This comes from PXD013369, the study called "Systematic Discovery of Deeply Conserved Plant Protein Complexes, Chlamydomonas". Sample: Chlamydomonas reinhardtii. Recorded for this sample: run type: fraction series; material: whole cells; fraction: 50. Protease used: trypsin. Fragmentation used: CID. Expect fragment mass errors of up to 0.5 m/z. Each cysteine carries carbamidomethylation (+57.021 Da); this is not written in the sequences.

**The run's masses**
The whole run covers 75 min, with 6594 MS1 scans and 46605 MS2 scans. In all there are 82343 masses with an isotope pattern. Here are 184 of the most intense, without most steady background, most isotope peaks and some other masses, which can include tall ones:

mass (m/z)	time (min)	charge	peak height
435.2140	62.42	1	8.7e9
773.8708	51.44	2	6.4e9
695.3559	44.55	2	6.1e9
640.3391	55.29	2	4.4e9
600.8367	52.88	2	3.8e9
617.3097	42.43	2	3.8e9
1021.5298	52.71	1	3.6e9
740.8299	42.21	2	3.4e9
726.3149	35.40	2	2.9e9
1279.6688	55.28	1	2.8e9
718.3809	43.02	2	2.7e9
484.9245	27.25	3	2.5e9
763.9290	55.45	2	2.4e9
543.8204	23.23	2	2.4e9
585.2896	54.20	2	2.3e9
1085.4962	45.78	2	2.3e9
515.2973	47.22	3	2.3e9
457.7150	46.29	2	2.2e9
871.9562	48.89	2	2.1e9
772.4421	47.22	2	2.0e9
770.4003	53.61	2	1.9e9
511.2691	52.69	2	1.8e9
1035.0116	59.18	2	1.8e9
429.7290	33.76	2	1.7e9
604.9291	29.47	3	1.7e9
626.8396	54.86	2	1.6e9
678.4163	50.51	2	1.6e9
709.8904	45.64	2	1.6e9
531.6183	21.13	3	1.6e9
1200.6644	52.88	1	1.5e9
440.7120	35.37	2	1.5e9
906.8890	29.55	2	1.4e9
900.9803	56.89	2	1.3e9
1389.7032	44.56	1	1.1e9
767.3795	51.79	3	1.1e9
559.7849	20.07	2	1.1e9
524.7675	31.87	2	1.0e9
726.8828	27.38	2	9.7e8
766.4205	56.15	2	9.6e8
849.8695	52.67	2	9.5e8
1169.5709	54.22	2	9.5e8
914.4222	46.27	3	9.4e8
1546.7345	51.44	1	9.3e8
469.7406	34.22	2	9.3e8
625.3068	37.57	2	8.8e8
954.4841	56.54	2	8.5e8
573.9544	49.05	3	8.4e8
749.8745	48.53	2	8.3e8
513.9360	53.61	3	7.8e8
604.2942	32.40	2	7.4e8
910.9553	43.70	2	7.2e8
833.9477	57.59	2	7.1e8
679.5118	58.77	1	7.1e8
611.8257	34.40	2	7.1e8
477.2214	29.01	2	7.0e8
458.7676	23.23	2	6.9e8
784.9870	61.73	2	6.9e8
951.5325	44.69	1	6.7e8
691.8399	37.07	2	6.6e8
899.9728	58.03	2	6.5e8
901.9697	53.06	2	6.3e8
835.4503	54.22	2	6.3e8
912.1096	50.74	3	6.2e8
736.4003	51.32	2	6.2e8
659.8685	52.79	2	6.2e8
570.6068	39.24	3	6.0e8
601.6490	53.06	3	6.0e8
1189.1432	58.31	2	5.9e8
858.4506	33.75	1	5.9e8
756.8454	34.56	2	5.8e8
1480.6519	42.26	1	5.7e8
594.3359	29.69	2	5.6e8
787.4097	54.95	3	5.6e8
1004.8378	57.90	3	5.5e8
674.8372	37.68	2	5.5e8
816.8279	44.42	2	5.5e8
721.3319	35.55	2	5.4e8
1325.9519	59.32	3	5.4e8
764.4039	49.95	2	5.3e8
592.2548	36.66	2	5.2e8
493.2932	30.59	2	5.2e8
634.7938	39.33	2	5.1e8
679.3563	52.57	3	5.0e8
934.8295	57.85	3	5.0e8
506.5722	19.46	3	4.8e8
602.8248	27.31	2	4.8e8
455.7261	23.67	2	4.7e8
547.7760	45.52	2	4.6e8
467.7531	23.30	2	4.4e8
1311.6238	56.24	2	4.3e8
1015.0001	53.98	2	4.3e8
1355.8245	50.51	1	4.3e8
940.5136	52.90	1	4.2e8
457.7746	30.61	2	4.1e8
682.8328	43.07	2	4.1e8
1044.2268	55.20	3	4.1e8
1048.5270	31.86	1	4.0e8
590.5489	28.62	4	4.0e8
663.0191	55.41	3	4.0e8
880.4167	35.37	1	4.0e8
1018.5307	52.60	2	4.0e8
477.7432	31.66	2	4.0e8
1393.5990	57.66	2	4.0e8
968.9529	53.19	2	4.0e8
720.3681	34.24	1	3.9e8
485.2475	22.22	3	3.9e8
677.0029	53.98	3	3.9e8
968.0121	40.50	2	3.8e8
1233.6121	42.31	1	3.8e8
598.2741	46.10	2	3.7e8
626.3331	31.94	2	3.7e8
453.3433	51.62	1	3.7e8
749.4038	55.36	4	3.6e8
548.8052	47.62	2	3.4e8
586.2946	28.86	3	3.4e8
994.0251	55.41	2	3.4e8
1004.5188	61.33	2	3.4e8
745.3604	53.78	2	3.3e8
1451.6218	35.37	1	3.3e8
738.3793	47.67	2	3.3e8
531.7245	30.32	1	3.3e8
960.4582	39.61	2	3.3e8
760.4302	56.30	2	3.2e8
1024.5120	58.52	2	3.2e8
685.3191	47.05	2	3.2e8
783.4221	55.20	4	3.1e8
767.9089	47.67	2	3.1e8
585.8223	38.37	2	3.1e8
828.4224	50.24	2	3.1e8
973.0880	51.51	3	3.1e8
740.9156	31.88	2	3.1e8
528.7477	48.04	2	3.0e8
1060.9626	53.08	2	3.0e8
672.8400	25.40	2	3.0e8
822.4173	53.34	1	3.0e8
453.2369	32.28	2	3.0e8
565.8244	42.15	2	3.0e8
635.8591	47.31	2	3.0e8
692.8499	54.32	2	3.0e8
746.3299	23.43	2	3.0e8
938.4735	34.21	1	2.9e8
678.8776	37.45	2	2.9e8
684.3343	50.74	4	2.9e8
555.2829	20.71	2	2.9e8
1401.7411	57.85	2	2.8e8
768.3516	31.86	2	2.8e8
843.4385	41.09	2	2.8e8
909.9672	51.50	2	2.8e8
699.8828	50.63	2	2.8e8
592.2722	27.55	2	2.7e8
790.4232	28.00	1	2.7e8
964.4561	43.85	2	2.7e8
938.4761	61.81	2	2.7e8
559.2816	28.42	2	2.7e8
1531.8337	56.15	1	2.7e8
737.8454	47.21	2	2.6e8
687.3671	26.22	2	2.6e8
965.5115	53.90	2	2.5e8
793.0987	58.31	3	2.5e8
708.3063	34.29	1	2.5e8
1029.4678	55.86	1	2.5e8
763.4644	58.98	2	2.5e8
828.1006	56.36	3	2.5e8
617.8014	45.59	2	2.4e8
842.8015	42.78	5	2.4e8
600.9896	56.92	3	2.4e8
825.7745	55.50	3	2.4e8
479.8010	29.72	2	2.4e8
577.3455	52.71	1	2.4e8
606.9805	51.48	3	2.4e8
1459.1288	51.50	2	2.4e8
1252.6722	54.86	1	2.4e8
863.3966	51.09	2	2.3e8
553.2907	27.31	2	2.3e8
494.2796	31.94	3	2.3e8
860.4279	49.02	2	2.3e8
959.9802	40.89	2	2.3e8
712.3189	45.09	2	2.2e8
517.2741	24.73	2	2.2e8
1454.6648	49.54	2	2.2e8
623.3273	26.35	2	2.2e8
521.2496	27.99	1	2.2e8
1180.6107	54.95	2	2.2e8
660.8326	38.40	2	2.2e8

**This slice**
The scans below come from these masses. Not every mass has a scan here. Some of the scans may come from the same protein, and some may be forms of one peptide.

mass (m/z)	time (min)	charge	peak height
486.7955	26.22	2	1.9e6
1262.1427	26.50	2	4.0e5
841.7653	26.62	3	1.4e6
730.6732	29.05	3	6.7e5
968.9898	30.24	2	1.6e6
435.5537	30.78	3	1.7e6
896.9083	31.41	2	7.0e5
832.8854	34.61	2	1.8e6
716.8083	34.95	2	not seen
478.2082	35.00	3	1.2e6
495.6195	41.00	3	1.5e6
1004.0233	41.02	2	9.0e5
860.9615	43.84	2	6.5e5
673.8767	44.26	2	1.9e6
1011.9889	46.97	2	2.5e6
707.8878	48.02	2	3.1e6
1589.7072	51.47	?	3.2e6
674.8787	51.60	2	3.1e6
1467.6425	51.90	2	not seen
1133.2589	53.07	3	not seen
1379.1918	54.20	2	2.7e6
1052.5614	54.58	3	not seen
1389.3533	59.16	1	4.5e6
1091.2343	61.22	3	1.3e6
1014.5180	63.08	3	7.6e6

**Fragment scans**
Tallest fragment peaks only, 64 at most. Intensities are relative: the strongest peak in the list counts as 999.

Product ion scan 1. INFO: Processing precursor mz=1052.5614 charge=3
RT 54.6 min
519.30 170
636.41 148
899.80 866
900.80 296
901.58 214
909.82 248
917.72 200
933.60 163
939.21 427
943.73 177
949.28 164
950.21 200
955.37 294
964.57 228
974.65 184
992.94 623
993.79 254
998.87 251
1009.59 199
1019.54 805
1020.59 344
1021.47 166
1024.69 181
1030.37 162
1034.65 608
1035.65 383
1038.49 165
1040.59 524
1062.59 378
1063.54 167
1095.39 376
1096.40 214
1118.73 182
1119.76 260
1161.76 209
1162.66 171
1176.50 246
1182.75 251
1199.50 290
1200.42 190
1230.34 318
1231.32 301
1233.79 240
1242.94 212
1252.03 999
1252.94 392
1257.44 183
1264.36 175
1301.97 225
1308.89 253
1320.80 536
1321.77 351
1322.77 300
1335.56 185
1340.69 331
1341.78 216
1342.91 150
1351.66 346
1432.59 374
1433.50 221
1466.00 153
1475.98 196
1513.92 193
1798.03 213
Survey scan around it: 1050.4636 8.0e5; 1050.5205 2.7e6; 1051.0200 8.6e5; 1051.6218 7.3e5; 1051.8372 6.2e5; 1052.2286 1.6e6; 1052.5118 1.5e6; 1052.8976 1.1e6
Suggested sequence: QPQSLVPAGHAIGTPGPLISTISDETVAELR isolated at M+1
P(correct): 80%
Next best: Q[Deamidated]PQSLVPAGHAIGTPGPLISTISDETVAELR - 5%; none of these - 15%
Either deamidation, or the instrument picked a heavier isotope.
Assigned peaks for the leading candidate: 636.41 is b6-NH3; 899.80 is y17(2+); 950.21 is y18(2+); 1009.59 is y30(3+); 1019.54 is y9; 1020.59 is y9 13C; 1182.75 is b12-NH3; 1199.50 is b12; 1200.42 is b12 13C; 1233.79 is y11; 1242.94 is y25-H2O(2+); 1252.03 is y25(2+); 1320.80 is y12; 1321.77 is y12 13C; 1340.69 is b14-NH3; 1341.78 is b14-NH3 13C; 1513.92 is y30(2+); 1798.03 is y17

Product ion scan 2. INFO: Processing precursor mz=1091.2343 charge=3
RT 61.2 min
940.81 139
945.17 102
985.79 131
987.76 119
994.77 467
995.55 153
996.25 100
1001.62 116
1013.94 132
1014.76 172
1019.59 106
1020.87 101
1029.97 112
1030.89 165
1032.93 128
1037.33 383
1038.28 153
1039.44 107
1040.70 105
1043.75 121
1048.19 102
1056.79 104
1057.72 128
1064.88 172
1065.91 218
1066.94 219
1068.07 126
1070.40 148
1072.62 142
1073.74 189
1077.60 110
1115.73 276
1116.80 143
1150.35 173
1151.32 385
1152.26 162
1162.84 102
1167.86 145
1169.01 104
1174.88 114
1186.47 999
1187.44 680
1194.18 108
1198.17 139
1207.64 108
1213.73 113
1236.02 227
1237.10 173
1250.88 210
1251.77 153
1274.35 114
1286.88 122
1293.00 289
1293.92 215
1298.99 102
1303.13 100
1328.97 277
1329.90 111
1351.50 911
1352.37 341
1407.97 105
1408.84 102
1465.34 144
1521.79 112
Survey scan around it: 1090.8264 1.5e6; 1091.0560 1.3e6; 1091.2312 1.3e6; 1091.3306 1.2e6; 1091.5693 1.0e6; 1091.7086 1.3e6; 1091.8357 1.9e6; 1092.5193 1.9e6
Suggested sequence: TKINLPGSSPWETLDFGDVVLHLFTAEQR isolated at M+1
P(correct): 50%
Next best: none of these - 50%
Assigned peaks: 1001.62 is y8; 1213.73 is y10; 1274.35 is y22(2+); 1351.50 is y24(2+); 1407.97 is y25(2+)

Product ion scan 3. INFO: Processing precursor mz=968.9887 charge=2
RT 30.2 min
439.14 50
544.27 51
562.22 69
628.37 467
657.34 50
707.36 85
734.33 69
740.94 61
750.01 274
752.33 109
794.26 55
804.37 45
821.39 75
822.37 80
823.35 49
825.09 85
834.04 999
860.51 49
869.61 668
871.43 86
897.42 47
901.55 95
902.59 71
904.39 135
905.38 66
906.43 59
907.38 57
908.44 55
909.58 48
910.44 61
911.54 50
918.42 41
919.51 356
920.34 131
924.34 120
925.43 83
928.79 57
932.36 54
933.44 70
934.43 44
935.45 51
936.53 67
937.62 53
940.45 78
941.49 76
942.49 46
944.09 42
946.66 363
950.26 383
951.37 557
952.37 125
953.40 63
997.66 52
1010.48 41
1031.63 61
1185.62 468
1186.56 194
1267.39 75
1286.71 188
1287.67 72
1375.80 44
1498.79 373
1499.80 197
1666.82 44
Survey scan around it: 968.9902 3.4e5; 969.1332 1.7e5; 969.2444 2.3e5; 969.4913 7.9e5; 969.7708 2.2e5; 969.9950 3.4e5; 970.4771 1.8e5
Suggested sequence: AQAPAPDTPGPISTASTAQR
P(correct): 99%
Assigned peaks: 439.14 is b5; 544.27 is y5-H2O; 562.22 is y5; 750.01 is y15(2+); 752.33 is b8; 804.37 is y8-NH3; 825.09 is y17-H2O(2+); 834.04 is y17(2+); 869.61 is y18(2+); 933.44 is y19(2+); 1031.63 is y10; 1185.62 is y12; 1286.71 is y13; 1375.80 is b15; 1498.79 is y15; 1499.80 is y15 13C; 1666.82 is y17

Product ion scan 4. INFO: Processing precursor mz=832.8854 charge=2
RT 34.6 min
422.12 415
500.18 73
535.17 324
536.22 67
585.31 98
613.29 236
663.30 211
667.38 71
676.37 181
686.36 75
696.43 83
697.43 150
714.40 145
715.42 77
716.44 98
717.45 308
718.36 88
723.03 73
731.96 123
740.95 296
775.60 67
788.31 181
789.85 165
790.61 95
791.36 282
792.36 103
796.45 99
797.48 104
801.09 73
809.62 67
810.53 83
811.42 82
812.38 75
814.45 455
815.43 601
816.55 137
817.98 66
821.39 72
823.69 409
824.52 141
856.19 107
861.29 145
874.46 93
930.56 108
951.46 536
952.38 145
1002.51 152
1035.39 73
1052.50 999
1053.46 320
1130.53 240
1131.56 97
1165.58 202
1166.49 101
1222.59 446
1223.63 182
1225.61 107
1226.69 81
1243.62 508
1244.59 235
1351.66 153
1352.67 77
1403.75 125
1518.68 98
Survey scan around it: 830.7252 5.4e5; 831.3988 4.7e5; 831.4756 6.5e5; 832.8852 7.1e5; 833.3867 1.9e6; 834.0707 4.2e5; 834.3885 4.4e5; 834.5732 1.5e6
Suggested sequence: ALEEGLTCQQICDK
P(correct): 99%
Assigned peaks: 422.12 is y3; 500.18 is b5; 535.17 is y4; 536.22 is y4 13C; 585.31 is a6; 613.29 is b6; 663.30 is y5; 667.38 is y11-H2O(2+); 676.37 is y11(2+); 686.36 is a7; 696.43 is b7-H2O; 714.40 is b7; 715.42 is b7 13C; 731.96 is y12-H2O(2+); 740.95 is y12(2+); 791.36 is y6; 792.36 is y6 13C; 797.48 is y13(2+); 823.69 is parent-H2O(2+); 874.46 is b8; 951.46 is y7; 952.38 is y7 13C; 1002.51 is b9; 1035.39 is y8-NH3; 1052.50 is y8; 1053.46 is y8 13C; 1130.53 is b10; 1131.56 is b10 13C; 1165.58 is y9; 1166.49 is y9 13C; 1222.59 is y10; 1223.63 is y10 13C; 1225.61 is b11-H2O; 1226.69 is b11-H2O 13C; 1243.62 is b11; 1244.59 is b11 13C; 1351.66 is y11; 1352.67 is y11 13C; 1403.75 is b12; 1518.68 is b13

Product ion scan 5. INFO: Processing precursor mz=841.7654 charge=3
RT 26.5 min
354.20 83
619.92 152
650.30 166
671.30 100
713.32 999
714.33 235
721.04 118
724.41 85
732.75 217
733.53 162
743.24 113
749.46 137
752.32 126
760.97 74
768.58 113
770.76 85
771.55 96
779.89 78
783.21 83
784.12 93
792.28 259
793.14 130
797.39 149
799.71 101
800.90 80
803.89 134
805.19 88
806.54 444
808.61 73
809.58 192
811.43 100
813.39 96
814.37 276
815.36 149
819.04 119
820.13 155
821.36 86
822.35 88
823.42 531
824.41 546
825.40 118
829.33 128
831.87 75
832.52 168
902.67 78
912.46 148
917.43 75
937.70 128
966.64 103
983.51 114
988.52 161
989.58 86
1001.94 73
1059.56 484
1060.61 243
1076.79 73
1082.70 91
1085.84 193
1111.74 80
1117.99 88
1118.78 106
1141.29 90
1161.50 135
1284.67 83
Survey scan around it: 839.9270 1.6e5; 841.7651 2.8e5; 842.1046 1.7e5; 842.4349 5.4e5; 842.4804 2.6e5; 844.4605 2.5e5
Suggested sequence: NPAAPAQPVAAAPQQQAAQPQQAGGR
P(correct): 90%
Assigned peaks: 354.20 is b4; 650.30 is b7; 713.32 is y7; 714.33 is y7 13C; 768.58 is y15(2+); 797.39 is b17-H2O(2+); 803.89 is y16(2+); 806.54 is b17(2+); 823.42 is y8-H2O; 824.41 is y8-NH3; 825.40 is y8-NH3 13C; 912.46 is y9; 917.43 is b10; 937.70 is y19(2+); 983.51 is y10; 988.52 is b11; 989.58 is b11 13C; 1001.94 is y20(2+); 1059.56 is b12; 1060.61 is b12 13C; 1076.79 is y22-H2O(2+); 1082.70 is b22(2+); 1085.84 is y22(2+); 1117.99 is b23(2+); 1284.67 is b14

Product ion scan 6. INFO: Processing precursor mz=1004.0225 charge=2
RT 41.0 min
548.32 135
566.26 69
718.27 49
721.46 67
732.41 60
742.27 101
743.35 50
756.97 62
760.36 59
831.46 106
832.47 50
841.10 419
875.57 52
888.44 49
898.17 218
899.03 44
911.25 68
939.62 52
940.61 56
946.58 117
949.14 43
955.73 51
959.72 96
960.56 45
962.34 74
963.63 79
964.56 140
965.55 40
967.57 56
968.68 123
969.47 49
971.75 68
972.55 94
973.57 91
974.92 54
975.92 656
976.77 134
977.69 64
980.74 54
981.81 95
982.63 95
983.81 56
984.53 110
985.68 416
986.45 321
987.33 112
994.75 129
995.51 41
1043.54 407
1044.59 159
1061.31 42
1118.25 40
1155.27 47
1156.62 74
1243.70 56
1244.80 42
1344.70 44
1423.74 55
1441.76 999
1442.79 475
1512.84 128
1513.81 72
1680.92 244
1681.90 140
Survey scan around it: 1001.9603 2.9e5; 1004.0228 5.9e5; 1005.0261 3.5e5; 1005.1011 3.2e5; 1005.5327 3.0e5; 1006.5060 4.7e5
Suggested sequence: APGTPAAPTSLPDVTASTGPAK
P(correct): 99%
Assigned peaks: 548.32 is b7-H2O; 566.26 is b7; 721.46 is y15(2+); 732.41 is y8; 756.97 is y16(2+); 831.46 is y9; 832.47 is y9 13C; 841.10 is y18(2+); 946.58 is y10 or b11-H2O; 959.72 is y21-H2O(2+); 964.56 is b11; 965.55 is b11 13C; 968.68 is y21(2+); 1043.54 is y11; 1044.59 is y11 13C; 1156.62 is y12; 1243.70 is y13; 1244.80 is y13 13C; 1344.70 is y14; 1423.74 is y15-H2O; 1441.76 is y15; 1442.79 is y15 13C; 1512.84 is y16; 1513.81 is y16 13C; 1680.92 is y18; 1681.90 is y18 13C

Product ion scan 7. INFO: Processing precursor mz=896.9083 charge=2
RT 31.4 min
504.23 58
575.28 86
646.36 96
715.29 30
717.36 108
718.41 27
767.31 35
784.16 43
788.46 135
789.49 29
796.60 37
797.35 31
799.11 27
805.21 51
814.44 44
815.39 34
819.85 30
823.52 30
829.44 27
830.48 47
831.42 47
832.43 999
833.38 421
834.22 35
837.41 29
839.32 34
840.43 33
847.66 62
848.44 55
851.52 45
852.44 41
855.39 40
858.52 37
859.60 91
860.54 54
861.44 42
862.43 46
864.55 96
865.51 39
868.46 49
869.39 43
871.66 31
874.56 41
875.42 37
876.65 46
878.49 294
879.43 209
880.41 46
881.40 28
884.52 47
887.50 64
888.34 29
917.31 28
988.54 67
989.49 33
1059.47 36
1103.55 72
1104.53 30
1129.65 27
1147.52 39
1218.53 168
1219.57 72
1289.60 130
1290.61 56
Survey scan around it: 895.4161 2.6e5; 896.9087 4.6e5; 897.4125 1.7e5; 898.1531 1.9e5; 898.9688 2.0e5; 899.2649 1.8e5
Suggested sequence: FGGNQADDEAAAAATAGGAK
P(correct): 99%
Assigned peaks: 575.28 is b6 or y7; 646.36 is y8; 717.36 is y9; 718.41 is y9 13C; 788.46 is y10; 789.49 is y10 13C; 859.60 is y11; 860.54 is y11 13C; 917.31 is b9-NH3; 988.54 is y12; 989.49 is y12 13C; 1059.47 is b11-NH3; 1103.55 is y13; 1104.53 is y13 13C; 1147.52 is b12; 1218.53 is y14 or b13; 1289.60 is y15; 1290.61 is y15 13C

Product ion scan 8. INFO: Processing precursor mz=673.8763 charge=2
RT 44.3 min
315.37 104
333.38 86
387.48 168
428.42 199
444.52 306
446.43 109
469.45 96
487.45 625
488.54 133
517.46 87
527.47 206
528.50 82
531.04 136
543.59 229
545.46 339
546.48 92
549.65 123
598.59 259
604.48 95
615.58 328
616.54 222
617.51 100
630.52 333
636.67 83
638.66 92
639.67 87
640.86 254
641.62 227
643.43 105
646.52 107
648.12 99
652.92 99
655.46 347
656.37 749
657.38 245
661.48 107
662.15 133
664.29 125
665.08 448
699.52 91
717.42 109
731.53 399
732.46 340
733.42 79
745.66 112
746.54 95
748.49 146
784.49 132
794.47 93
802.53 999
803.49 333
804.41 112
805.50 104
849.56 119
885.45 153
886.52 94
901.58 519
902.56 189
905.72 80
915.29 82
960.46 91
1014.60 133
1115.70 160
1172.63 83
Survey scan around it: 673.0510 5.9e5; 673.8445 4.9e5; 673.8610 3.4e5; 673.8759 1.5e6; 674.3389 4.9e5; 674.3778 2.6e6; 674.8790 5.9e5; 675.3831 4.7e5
Suggested sequence: CATLVATSVGLVR
P(correct): 99%
Assigned peaks: 315.37 is b3-H2O; 333.38 is b3; 387.48 is y3; 428.42 is b4-H2O; 444.52 is y4; 446.43 is b4; 517.46 is a5; 527.47 is b5-H2O; 528.50 is b5-H2O 13C; 543.59 is y5; 545.46 is b5; 546.48 is b5 13C; 630.52 is y6; 665.08 is parent-H2O(2+); 699.52 is b7-H2O; 717.42 is b7; 731.53 is y7; 802.53 is y8; 803.49 is y8 13C; 901.58 is y9; 902.56 is y9 13C; 960.46 is b10; 1014.60 is y10; 1115.70 is y11; 1172.63 is b12

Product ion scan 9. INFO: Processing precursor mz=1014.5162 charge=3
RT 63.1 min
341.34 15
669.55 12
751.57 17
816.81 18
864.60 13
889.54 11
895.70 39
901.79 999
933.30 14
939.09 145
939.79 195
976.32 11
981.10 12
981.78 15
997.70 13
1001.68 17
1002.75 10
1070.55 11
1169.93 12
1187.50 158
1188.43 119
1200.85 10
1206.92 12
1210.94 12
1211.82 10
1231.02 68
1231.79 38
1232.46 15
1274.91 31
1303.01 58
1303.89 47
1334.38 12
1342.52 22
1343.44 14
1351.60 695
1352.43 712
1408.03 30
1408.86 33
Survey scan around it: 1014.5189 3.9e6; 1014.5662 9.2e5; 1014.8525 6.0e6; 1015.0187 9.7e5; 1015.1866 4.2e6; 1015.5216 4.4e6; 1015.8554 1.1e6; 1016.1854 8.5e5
Suggested sequence: INLPGSSPWETLDFGDVVLHLFTAEQR
P(correct): 90%
Assigned peaks: 939.09 is y25(3+); 1187.50 is y20(2+); 1231.02 is y21(2+); 1303.01 is y23(2+); 1342.52 is y24-H2O(2+); 1351.60 is y24(2+); 1408.03 is y25(2+)

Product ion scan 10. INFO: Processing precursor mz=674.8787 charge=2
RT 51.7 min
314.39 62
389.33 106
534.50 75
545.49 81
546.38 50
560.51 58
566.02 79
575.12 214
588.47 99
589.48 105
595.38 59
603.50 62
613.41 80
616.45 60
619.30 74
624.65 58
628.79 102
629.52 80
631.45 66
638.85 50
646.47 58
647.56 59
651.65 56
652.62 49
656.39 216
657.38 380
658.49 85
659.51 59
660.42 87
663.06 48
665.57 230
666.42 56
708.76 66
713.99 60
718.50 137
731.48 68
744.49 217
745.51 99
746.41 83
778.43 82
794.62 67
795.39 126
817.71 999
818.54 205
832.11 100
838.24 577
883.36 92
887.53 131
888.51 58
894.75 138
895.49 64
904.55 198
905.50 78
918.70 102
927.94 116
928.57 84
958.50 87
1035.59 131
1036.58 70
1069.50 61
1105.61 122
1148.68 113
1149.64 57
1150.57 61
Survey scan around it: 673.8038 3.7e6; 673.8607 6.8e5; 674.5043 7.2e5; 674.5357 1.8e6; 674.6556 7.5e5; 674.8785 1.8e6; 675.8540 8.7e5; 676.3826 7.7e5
Suggested sequence: TVIMSVDTILTR
P(correct): 99%
Assigned peaks: 314.39 is b3; 389.33 is y3; 575.12 is y10(2+); 603.50 is y5; 613.41 is b6-H2O; 631.45 is b6; 718.50 is y6; 817.71 is y7; 818.54 is y7 13C; 887.53 is y8-NH3; 888.51 is y8-NH3 13C; 904.55 is y8; 905.50 is y8 13C; 1035.59 is y9; 1036.58 is y9 13C; 1148.68 is y10; 1149.64 is y10 13C

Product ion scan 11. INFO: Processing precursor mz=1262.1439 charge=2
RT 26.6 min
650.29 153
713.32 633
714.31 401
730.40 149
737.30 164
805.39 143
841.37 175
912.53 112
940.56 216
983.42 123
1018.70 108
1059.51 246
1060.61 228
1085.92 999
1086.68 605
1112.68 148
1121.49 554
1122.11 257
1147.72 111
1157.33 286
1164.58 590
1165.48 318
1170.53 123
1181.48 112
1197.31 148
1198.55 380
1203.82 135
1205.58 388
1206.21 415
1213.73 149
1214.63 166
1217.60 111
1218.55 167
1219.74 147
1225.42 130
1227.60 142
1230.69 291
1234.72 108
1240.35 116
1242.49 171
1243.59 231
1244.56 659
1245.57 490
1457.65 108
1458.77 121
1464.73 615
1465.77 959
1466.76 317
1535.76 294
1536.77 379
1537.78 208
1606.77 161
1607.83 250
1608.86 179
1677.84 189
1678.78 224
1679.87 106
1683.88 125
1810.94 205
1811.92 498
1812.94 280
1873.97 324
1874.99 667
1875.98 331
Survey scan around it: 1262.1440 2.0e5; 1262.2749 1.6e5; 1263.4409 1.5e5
The same neutral mass as scan 5, at another charge and at about the same time. Recurring here: scan 5's b7, b12, y7, y9, y10 and y22(2+).
Suggested sequence: NPAAPAQPVAAAPQQQAAQPQQAGGR
P(correct): 90%
Assigned peaks: 650.29 is b7; 713.32 is y7; 730.40 is b8-NH3; 841.37 is y8; 912.53 is y9; 983.42 is y10; 1059.51 is b12; 1085.92 is y22(2+); 1121.49 is y23(2+); 1205.58 is y25(2+); 1464.73 is y14; 1535.76 is y15; 1606.77 is y16; 1677.84 is y17; 1678.78 is y17 13C; 1810.94 is b19; 1873.97 is y19

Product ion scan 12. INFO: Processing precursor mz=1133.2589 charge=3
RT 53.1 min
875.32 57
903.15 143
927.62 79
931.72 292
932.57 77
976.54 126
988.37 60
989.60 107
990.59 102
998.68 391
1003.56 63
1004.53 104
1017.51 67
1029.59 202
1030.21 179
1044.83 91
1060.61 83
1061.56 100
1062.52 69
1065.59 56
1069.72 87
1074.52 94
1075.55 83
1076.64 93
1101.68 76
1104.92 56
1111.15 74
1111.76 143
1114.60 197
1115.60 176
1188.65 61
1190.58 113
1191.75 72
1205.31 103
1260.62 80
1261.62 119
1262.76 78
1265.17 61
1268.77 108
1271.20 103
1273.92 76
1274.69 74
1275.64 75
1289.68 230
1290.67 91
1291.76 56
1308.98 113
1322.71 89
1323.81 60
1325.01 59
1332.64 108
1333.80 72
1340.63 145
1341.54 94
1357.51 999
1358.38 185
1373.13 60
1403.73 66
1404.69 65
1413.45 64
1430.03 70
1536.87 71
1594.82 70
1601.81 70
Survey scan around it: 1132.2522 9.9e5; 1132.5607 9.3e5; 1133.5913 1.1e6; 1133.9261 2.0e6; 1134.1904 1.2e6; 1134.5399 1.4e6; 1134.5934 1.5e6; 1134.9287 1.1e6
Suggested sequence: EGQQNQPPPGHVAPVGPPPSASQAAAAAVAALNLGK
P(correct): 90%
Assigned peaks: 903.15 is y20(2+); 927.62 is y10; 931.72 is y21(2+); 976.54 is b9; 998.68 is y11; 1029.59 is y23(2+); 1069.72 is y12; 1114.60 is y25(2+); 1268.77 is y14; 1308.98 is y29(2+); 1322.71 is b13-H2O; 1323.81 is b13-H2O 13C; 1340.63 is b13; 1341.54 is b13 13C; 1357.51 is y30(2+); 1536.87 is b15

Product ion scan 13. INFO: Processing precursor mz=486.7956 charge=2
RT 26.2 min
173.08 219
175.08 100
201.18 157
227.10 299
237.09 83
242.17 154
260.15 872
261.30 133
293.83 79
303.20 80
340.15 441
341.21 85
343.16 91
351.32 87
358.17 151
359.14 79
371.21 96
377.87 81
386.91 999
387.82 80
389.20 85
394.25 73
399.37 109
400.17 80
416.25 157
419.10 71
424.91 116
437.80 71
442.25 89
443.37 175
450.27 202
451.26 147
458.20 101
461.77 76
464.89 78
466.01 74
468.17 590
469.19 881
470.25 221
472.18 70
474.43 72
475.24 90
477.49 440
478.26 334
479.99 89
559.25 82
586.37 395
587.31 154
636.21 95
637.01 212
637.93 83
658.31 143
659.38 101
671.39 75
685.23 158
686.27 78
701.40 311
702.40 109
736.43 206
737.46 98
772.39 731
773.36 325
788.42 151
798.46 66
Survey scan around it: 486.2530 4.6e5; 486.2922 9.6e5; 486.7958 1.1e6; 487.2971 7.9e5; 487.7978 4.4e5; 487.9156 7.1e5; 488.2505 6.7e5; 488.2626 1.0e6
Suggested sequence: SLADVALKR
P(correct): 99%
Assigned peaks: 173.08 is a2; 175.08 is y1; 201.18 is b2; 293.83 is y5(2+); 303.20 is y2; 351.32 is y6(2+); 386.91 is y7(2+); 416.25 is y3; 443.37 is y8(2+); 468.17 is b5-H2O; 477.49 is parent-H2O(2+); 586.37 is y5; 587.31 is y5 13C; 701.40 is y6; 702.40 is y6 13C; 772.39 is y7; 773.36 is y7 13C; 798.46 is b8

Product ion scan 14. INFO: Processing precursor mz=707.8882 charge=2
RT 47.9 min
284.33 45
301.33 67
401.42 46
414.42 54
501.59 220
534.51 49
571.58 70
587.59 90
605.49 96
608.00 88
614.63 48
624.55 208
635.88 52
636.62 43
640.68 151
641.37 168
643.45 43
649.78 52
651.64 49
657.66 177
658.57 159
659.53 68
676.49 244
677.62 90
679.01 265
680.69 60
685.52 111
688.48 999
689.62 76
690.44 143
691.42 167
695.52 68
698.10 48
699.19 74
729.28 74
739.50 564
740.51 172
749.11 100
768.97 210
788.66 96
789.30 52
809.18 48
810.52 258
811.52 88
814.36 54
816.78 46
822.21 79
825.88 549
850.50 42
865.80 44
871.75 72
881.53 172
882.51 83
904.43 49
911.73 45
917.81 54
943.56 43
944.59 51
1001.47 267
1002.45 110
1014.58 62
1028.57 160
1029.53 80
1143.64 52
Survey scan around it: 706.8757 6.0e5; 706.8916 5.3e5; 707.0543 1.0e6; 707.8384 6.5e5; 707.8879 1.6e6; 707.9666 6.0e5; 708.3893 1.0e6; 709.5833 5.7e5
Suggested sequence: SSVIFAAPGLAEPR
P(correct): 99%
Assigned peaks: 401.42 is y3; 534.51 is b5; 571.58 is y11(2+); 605.49 is b6; 676.49 is b7; 677.62 is b7 13C; 739.50 is y7; 740.51 is y7 13C; 810.52 is y8; 811.52 is y8 13C; 881.53 is y9; 882.51 is y9 13C; 943.56 is b10; 1014.58 is b11; 1028.57 is y10; 1029.53 is y10 13C; 1143.64 is b12

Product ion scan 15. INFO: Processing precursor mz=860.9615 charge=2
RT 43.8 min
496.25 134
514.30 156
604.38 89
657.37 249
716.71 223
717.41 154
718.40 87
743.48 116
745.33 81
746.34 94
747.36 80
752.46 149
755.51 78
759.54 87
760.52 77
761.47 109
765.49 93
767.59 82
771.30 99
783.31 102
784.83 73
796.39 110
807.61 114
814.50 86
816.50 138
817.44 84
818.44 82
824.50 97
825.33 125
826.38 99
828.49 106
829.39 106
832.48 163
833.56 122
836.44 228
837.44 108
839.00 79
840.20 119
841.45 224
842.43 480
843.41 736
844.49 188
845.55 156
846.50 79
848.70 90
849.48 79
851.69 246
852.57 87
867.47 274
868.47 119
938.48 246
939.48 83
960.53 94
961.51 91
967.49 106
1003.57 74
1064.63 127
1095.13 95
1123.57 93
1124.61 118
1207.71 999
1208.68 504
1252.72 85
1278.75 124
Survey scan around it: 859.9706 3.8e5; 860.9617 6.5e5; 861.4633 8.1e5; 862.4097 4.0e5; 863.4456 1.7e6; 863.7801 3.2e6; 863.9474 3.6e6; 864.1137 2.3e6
Suggested sequence: AQAATAPTAAPLPGWAAR
P(correct): 90%
Assigned peaks: 496.25 is b6-H2O; 514.30 is b6; 604.38 is y12(2+); 657.37 is y6; 752.46 is y7-H2O; 755.51 is a9; 761.47 is y16(2+); 765.49 is b9-H2O; 836.44 is b10-H2O; 867.47 is y8; 868.47 is y8 13C; 938.48 is y9; 939.48 is y9 13C; 1064.63 is b12; 1207.71 is y12; 1208.68 is y12 13C; 1278.75 is y13

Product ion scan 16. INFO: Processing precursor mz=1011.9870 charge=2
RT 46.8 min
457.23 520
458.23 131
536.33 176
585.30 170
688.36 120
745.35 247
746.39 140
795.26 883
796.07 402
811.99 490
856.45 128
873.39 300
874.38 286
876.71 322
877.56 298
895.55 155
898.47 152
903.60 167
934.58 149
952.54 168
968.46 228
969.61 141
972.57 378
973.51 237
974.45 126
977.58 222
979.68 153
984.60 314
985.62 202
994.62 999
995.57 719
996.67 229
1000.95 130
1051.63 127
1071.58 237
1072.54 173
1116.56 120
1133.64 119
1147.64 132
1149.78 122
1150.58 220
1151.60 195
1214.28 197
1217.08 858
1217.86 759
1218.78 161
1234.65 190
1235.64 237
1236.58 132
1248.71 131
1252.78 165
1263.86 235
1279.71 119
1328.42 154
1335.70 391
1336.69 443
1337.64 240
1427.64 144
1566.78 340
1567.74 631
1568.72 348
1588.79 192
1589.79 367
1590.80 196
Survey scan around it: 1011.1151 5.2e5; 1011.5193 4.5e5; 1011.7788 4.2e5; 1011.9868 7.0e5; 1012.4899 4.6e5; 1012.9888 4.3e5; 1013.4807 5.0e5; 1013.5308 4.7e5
Suggested sequence: GVDYPGVTYVVQCGAPANR
P(correct): 99%
Assigned peaks: 457.23 is y4; 458.23 is y4 13C; 536.33 is y10(2+); 585.30 is y6; 688.36 is b7; 745.35 is y7; 746.39 is y7 13C; 795.26 is y15(2+); 856.45 is y8-NH3; 873.39 is y8; 876.71 is y16(2+); 952.54 is b9; 972.57 is y9; 973.51 is y9 13C; 1051.63 is b10; 1071.58 is y10; 1072.54 is y10 13C; 1150.58 is b11; 1151.60 is b11 13C; 1234.65 is y11; 1335.70 is y12; 1566.78 is b15; 1588.79 is y15

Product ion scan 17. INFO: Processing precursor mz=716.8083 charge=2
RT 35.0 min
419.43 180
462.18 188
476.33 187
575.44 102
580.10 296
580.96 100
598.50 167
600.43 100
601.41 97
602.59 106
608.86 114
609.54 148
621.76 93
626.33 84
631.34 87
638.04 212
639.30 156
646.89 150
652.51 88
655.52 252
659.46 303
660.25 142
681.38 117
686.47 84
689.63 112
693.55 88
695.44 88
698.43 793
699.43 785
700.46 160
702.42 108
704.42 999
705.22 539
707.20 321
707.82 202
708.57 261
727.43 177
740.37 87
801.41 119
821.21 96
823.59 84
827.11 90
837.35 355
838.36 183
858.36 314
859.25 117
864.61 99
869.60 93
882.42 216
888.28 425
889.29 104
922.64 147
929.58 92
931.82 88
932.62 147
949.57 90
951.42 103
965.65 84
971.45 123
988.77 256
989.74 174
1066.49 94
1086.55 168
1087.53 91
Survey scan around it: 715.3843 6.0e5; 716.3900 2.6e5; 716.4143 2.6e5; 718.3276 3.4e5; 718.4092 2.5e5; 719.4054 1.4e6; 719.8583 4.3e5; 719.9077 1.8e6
Suggested sequence: CWDIMTQAHDR
P(correct): 90%
Assigned peaks: 462.18 is b3; 575.44 is b4; 626.33 is y5; 707.82 is parent-H2O(2+); 727.43 is y6; 858.36 is y7; 859.25 is y7 13C; 971.45 is y8; 1086.55 is y9; 1087.53 is y9 13C

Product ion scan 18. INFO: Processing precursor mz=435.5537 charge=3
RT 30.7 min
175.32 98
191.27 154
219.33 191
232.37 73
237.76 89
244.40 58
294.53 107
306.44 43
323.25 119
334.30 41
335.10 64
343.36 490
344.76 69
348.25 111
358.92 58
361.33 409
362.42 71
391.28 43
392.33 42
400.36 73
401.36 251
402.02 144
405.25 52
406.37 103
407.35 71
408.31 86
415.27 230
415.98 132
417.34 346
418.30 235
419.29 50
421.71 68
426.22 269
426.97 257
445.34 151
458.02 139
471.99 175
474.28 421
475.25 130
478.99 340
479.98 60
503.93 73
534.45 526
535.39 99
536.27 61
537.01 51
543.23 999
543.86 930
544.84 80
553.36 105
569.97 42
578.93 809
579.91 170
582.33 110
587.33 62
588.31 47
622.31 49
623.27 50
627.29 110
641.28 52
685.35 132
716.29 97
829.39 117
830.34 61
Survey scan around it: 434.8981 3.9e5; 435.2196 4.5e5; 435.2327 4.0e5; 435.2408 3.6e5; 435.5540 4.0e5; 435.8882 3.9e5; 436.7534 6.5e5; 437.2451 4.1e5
Suggested sequence: FAEFNIHPNSK isolated at M+1
P(correct): 99%
Assigned peaks: 405.25 is y7(2+); 445.34 is y4; 478.99 is y8(2+) or b8(2+); 534.45 is y9-H2O(2+); 543.23 is y9(2+); 578.93 is y10(2+); 582.33 is y5

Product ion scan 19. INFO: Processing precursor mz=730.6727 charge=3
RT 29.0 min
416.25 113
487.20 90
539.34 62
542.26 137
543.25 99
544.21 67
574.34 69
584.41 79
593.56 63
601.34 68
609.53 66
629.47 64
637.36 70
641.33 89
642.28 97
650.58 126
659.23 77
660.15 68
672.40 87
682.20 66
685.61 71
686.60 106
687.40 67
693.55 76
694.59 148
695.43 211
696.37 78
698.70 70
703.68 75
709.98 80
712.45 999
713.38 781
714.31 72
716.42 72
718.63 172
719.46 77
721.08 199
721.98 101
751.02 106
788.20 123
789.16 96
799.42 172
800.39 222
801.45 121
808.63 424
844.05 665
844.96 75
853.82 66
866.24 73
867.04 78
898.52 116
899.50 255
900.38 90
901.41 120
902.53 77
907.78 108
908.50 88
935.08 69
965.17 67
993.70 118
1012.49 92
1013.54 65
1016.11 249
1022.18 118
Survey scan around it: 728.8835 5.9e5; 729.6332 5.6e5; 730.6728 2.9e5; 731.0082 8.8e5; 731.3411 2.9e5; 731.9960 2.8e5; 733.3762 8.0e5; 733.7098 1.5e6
Suggested sequence: FGGNQADDEAAAAATAGGAKPGDK
P(correct): 99%
Assigned peaks: 416.25 is y4; 487.20 is b5-NH3 or y11(2+); 574.34 is b12(2+); 593.56 is y14(2+); 672.40 is y7; 693.55 is y16(2+); 751.02 is y17(2+) or b17-H2O(2+); 788.20 is b8-NH3 or b18(2+); 800.39 is y9; 801.45 is y9 13C; 808.63 is y18(2+); 844.05 is y19(2+); 901.41 is y10; 902.53 is y10 13C; 907.78 is y20(2+); 993.70 is y22(2+); 1022.18 is y23(2+)

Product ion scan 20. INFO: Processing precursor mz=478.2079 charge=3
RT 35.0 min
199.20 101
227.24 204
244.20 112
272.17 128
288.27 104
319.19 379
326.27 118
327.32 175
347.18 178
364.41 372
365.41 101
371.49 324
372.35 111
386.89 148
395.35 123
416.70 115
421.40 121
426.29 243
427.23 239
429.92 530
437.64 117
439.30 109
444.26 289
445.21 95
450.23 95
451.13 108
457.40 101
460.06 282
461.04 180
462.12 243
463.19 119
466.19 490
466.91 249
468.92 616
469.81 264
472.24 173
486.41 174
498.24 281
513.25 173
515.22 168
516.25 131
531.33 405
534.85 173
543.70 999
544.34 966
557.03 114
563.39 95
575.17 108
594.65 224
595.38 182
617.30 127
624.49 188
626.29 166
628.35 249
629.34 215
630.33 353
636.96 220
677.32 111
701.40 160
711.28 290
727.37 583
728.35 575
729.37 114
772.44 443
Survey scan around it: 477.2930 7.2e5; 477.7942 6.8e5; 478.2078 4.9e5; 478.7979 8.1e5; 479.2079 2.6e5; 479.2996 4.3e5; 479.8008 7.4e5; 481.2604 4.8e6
The same neutral mass as scan 17, at another charge and at about the same time. Recurring here: that scan's b3, b4, y5 and y6.
Suggested sequence: CWDIMTQAHDR
P(correct): 99%
Assigned peaks: 319.19 is a2; 347.18 is b2; 364.41 is y6(2+); 429.92 is y7(2+); 462.12 is b3; 486.41 is y8(2+); 498.24 is y4; 543.70 is y9(2+); 575.17 is b4; 626.29 is y5; 636.96 is y10(2+); 727.37 is y6

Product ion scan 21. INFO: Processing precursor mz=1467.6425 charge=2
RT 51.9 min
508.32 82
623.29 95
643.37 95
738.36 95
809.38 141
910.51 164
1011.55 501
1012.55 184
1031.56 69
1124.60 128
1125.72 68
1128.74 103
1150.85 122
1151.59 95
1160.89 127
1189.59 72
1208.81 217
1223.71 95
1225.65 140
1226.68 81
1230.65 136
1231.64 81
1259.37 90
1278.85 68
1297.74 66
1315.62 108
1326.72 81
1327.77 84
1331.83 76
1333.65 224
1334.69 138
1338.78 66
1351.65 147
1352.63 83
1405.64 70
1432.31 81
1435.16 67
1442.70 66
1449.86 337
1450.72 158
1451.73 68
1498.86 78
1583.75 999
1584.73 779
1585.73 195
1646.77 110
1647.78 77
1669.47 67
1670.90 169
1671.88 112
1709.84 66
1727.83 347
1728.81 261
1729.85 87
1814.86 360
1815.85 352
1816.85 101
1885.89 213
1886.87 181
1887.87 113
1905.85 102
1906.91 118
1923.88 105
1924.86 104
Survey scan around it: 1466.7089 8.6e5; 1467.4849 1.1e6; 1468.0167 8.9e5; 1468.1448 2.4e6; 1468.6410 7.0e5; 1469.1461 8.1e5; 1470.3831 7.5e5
Suggested sequence: GTTSATCPICASGSPCTTITTADDFWR
P(correct): 99%
Assigned peaks: 508.32 is y3; 623.29 is y4; 738.36 is y5; 809.38 is y6; 910.51 is y7; 1011.55 is y8; 1012.55 is y8 13C; 1031.56 is b10-H2O; 1124.60 is y9; 1125.72 is y9 13C; 1128.74 is y20(2+); 1189.59 is b12-H2O; 1208.81 is y21(2+); 1225.65 is y10; 1226.68 is y10 13C; 1259.37 is y22(2+); 1326.72 is y11; 1327.77 is y11 13C; 1333.65 is b14-H2O; 1334.69 is b14-H2O 13C; 1351.65 is b14; 1352.63 is b14 13C; 1583.75 is y13; 1584.73 is y13 13C; 1670.90 is y14; 1671.88 is y14 13C; 1727.83 is y15; 1728.81 is y15 13C; 1814.86 is y16; 1815.85 is y16 13C; 1885.89 is y17; 1886.87 is y17 13C; 1905.85 is b19-H2O; 1906.91 is b19-H2O 13C; 1923.88 is b19; 1924.86 is b19 13C

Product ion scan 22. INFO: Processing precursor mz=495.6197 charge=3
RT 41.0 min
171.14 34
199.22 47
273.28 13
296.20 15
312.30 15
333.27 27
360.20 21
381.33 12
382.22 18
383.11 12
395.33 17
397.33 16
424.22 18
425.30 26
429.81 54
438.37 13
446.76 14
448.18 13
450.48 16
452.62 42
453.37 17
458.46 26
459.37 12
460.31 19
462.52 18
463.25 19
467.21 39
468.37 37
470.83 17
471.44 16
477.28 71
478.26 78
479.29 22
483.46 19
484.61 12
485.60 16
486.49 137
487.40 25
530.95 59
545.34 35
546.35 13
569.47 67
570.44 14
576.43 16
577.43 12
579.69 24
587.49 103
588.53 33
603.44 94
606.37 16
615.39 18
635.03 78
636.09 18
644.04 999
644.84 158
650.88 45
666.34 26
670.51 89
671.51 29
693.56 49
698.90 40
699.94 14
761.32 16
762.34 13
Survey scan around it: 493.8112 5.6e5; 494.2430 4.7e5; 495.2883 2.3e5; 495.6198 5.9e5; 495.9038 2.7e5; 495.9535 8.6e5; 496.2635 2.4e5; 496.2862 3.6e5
Suggested sequence: VVLLCNLKPAAMR
P(correct): 99%
Assigned peaks: 171.14 is a2; 199.22 is b2; 360.20 is y3-NH3; 425.30 is b4; 530.95 is y9(2+); 545.34 is y5; 546.35 is y5 13C; 587.49 is y10(2+); 644.04 is y11(2+); 693.56 is y12(2+)

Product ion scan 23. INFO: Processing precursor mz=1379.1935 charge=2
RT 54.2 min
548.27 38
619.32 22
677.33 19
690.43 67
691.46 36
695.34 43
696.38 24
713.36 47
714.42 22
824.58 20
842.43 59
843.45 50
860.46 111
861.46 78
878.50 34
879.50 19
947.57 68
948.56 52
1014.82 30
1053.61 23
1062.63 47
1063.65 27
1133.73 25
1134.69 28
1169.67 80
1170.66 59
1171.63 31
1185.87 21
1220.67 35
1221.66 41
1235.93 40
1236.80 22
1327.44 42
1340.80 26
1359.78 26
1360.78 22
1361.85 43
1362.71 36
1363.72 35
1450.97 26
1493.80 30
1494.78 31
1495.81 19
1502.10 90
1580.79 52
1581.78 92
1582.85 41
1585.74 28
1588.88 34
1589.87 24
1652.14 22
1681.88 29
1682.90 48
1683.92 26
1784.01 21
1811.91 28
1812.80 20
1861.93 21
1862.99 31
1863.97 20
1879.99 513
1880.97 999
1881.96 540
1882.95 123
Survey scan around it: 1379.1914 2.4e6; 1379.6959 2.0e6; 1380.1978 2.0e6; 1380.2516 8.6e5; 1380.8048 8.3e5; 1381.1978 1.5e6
Suggested sequence: STVTGATLFPTTSICSADSGIAAYPIR
P(correct): 99%
Assigned peaks: 548.27 is y4; 619.32 is y5; 690.43 is y6; 691.46 is y6 13C; 713.36 is b8-H2O; 842.43 is y8-H2O; 860.46 is b9-H2O or y8; 878.50 is b9; 879.50 is b9 13C; 1062.63 is y10; 1063.65 is y10 13C; 1133.73 is y11; 1220.67 is y12; 1359.78 is b14-H2O; 1360.78 is b14-H2O 13C; 1493.80 is y14; 1494.78 is y14 13C; 1580.79 is y15; 1681.88 is y16; 1861.93 is y18-H2O; 1862.99 is y18-NH3; 1863.97 is y18-NH3 13C; 1879.99 is y18

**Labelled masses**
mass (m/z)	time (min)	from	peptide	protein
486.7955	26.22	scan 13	SLADVALKR	ATP-dependent RNA helicase (A0A2K3CTK9)
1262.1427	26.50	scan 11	NPAAPAQPVAAAPQQQAAQPQQAGGR	ATP-dependent RNA helicase (A0A2K3CTK9)
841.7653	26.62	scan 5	NPAAPAQPVAAAPQQQAAQPQQAGGR	ATP-dependent RNA helicase (A0A2K3CTK9)
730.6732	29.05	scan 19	FGGNQADDEAAAAATAGGAKPGDK	methionine--tRNA ligase (A0A2K3E124)
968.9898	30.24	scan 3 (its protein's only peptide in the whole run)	AQAPAPDTPGPISTASTAQR	Amine oxidase domain-containing protein (A0A2K3D6V1) (rests on one peptide)
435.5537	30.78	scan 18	FAEFNIHPNSK isolated at M+1	ATP-dependent RNA helicase (A0A2K3CTK9)
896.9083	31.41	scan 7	FGGNQADDEAAAAATAGGAK	methionine--tRNA ligase (A0A2K3E124)
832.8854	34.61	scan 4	ALEEGLTCQQICDK	methionine--tRNA ligase (A0A2K3E124)
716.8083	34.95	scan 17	CWDIMTQAHDR	ATP-dependent RNA helicase (A0A2K3CTK9)
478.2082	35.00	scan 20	CWDIMTQAHDR	ATP-dependent RNA helicase (A0A2K3CTK9)
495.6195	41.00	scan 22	VVLLCNLKPAAMR	methionine--tRNA ligase (A0A2K3E124)
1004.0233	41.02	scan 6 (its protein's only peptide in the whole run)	APGTPAAPTSLPDVTASTGPAK	Pseudouridine synthase I TruA alpha/beta domain-containing protein (A0A2K3CSL6) (rests on one peptide)
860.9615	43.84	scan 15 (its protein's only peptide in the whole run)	AQAATAPTAAPLPGWAAR	UBC core domain-containing protein (A0A2K3D2N2) (rests on one peptide)
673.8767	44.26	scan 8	CATLVATSVGLVR	methionine--tRNA ligase (A0A2K3E124)
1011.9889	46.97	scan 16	GVDYPGVTYVVQCGAPANR	ATP-dependent RNA helicase (A0A2K3CTK9)
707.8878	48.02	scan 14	SSVIFAAPGLAEPR	Pherophorin domain-containing protein (A0A2K3CVY6)
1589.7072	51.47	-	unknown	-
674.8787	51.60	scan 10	TVIMSVDTILTR	Pherophorin domain-containing protein (A0A2K3CVY6)
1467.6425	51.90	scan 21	GTTSATCPICASGSPCTTITTADDFWR	Pherophorin domain-containing protein (A0A2K3CVY6)
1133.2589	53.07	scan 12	EGQQNQPPPGHVAPVGPPPSASQAAAAAVAALNLGK	ATP-dependent RNA helicase (A0A2K3CTK9)
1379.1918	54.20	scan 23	STVTGATLFPTTSICSADSGIAAYPIR	Pherophorin domain-containing protein (A0A2K3CVY6)
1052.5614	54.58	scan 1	QPQSLVPAGHAIGTPGPLISTISDETVAELR isolated at M+1 (uncertain)	methionine--tRNA ligase (A0A2K3E124)
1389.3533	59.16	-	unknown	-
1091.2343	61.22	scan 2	TKINLPGSSPWETLDFGDVVLHLFTAEQR isolated at M+1 (uncertain)	Uncharacterized protein (A0A2K3DZ16), if the peptide is right
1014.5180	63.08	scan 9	INLPGSSPWETLDFGDVVLHLFTAEQR	Uncharacterized protein (A0A2K3DZ16)

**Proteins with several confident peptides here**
- Scans 1, 4, 7, 8, 19 and 22: 6 peptides of methionine--tRNA ligase (CHLRE_02g087950v5, A0A2K3E124). These scans cover residues 258-271, 673-685, 726-756, 759-782 and 870-882 of its 976 residues.
- Scans 5, 11, 12, 13, 16, 17, 18 and 20: 6 peptides of ATP-dependent RNA helicase (CHLRE_16g661900v5, A0A2K3CTK9). These scans cover residues 70-80, 203-213, 270-278, 389-407, 552-587 and 618-643 of its 1447 residues.
- Scans 10, 14, 21 and 23: 4 peptides of Pherophorin domain-containing protein (CHLRE_16g680790v5, A0A2K3CVY6). These scans cover residues 90-116, 131-157, 973-984 and 1063-1076 of its 1253 residues.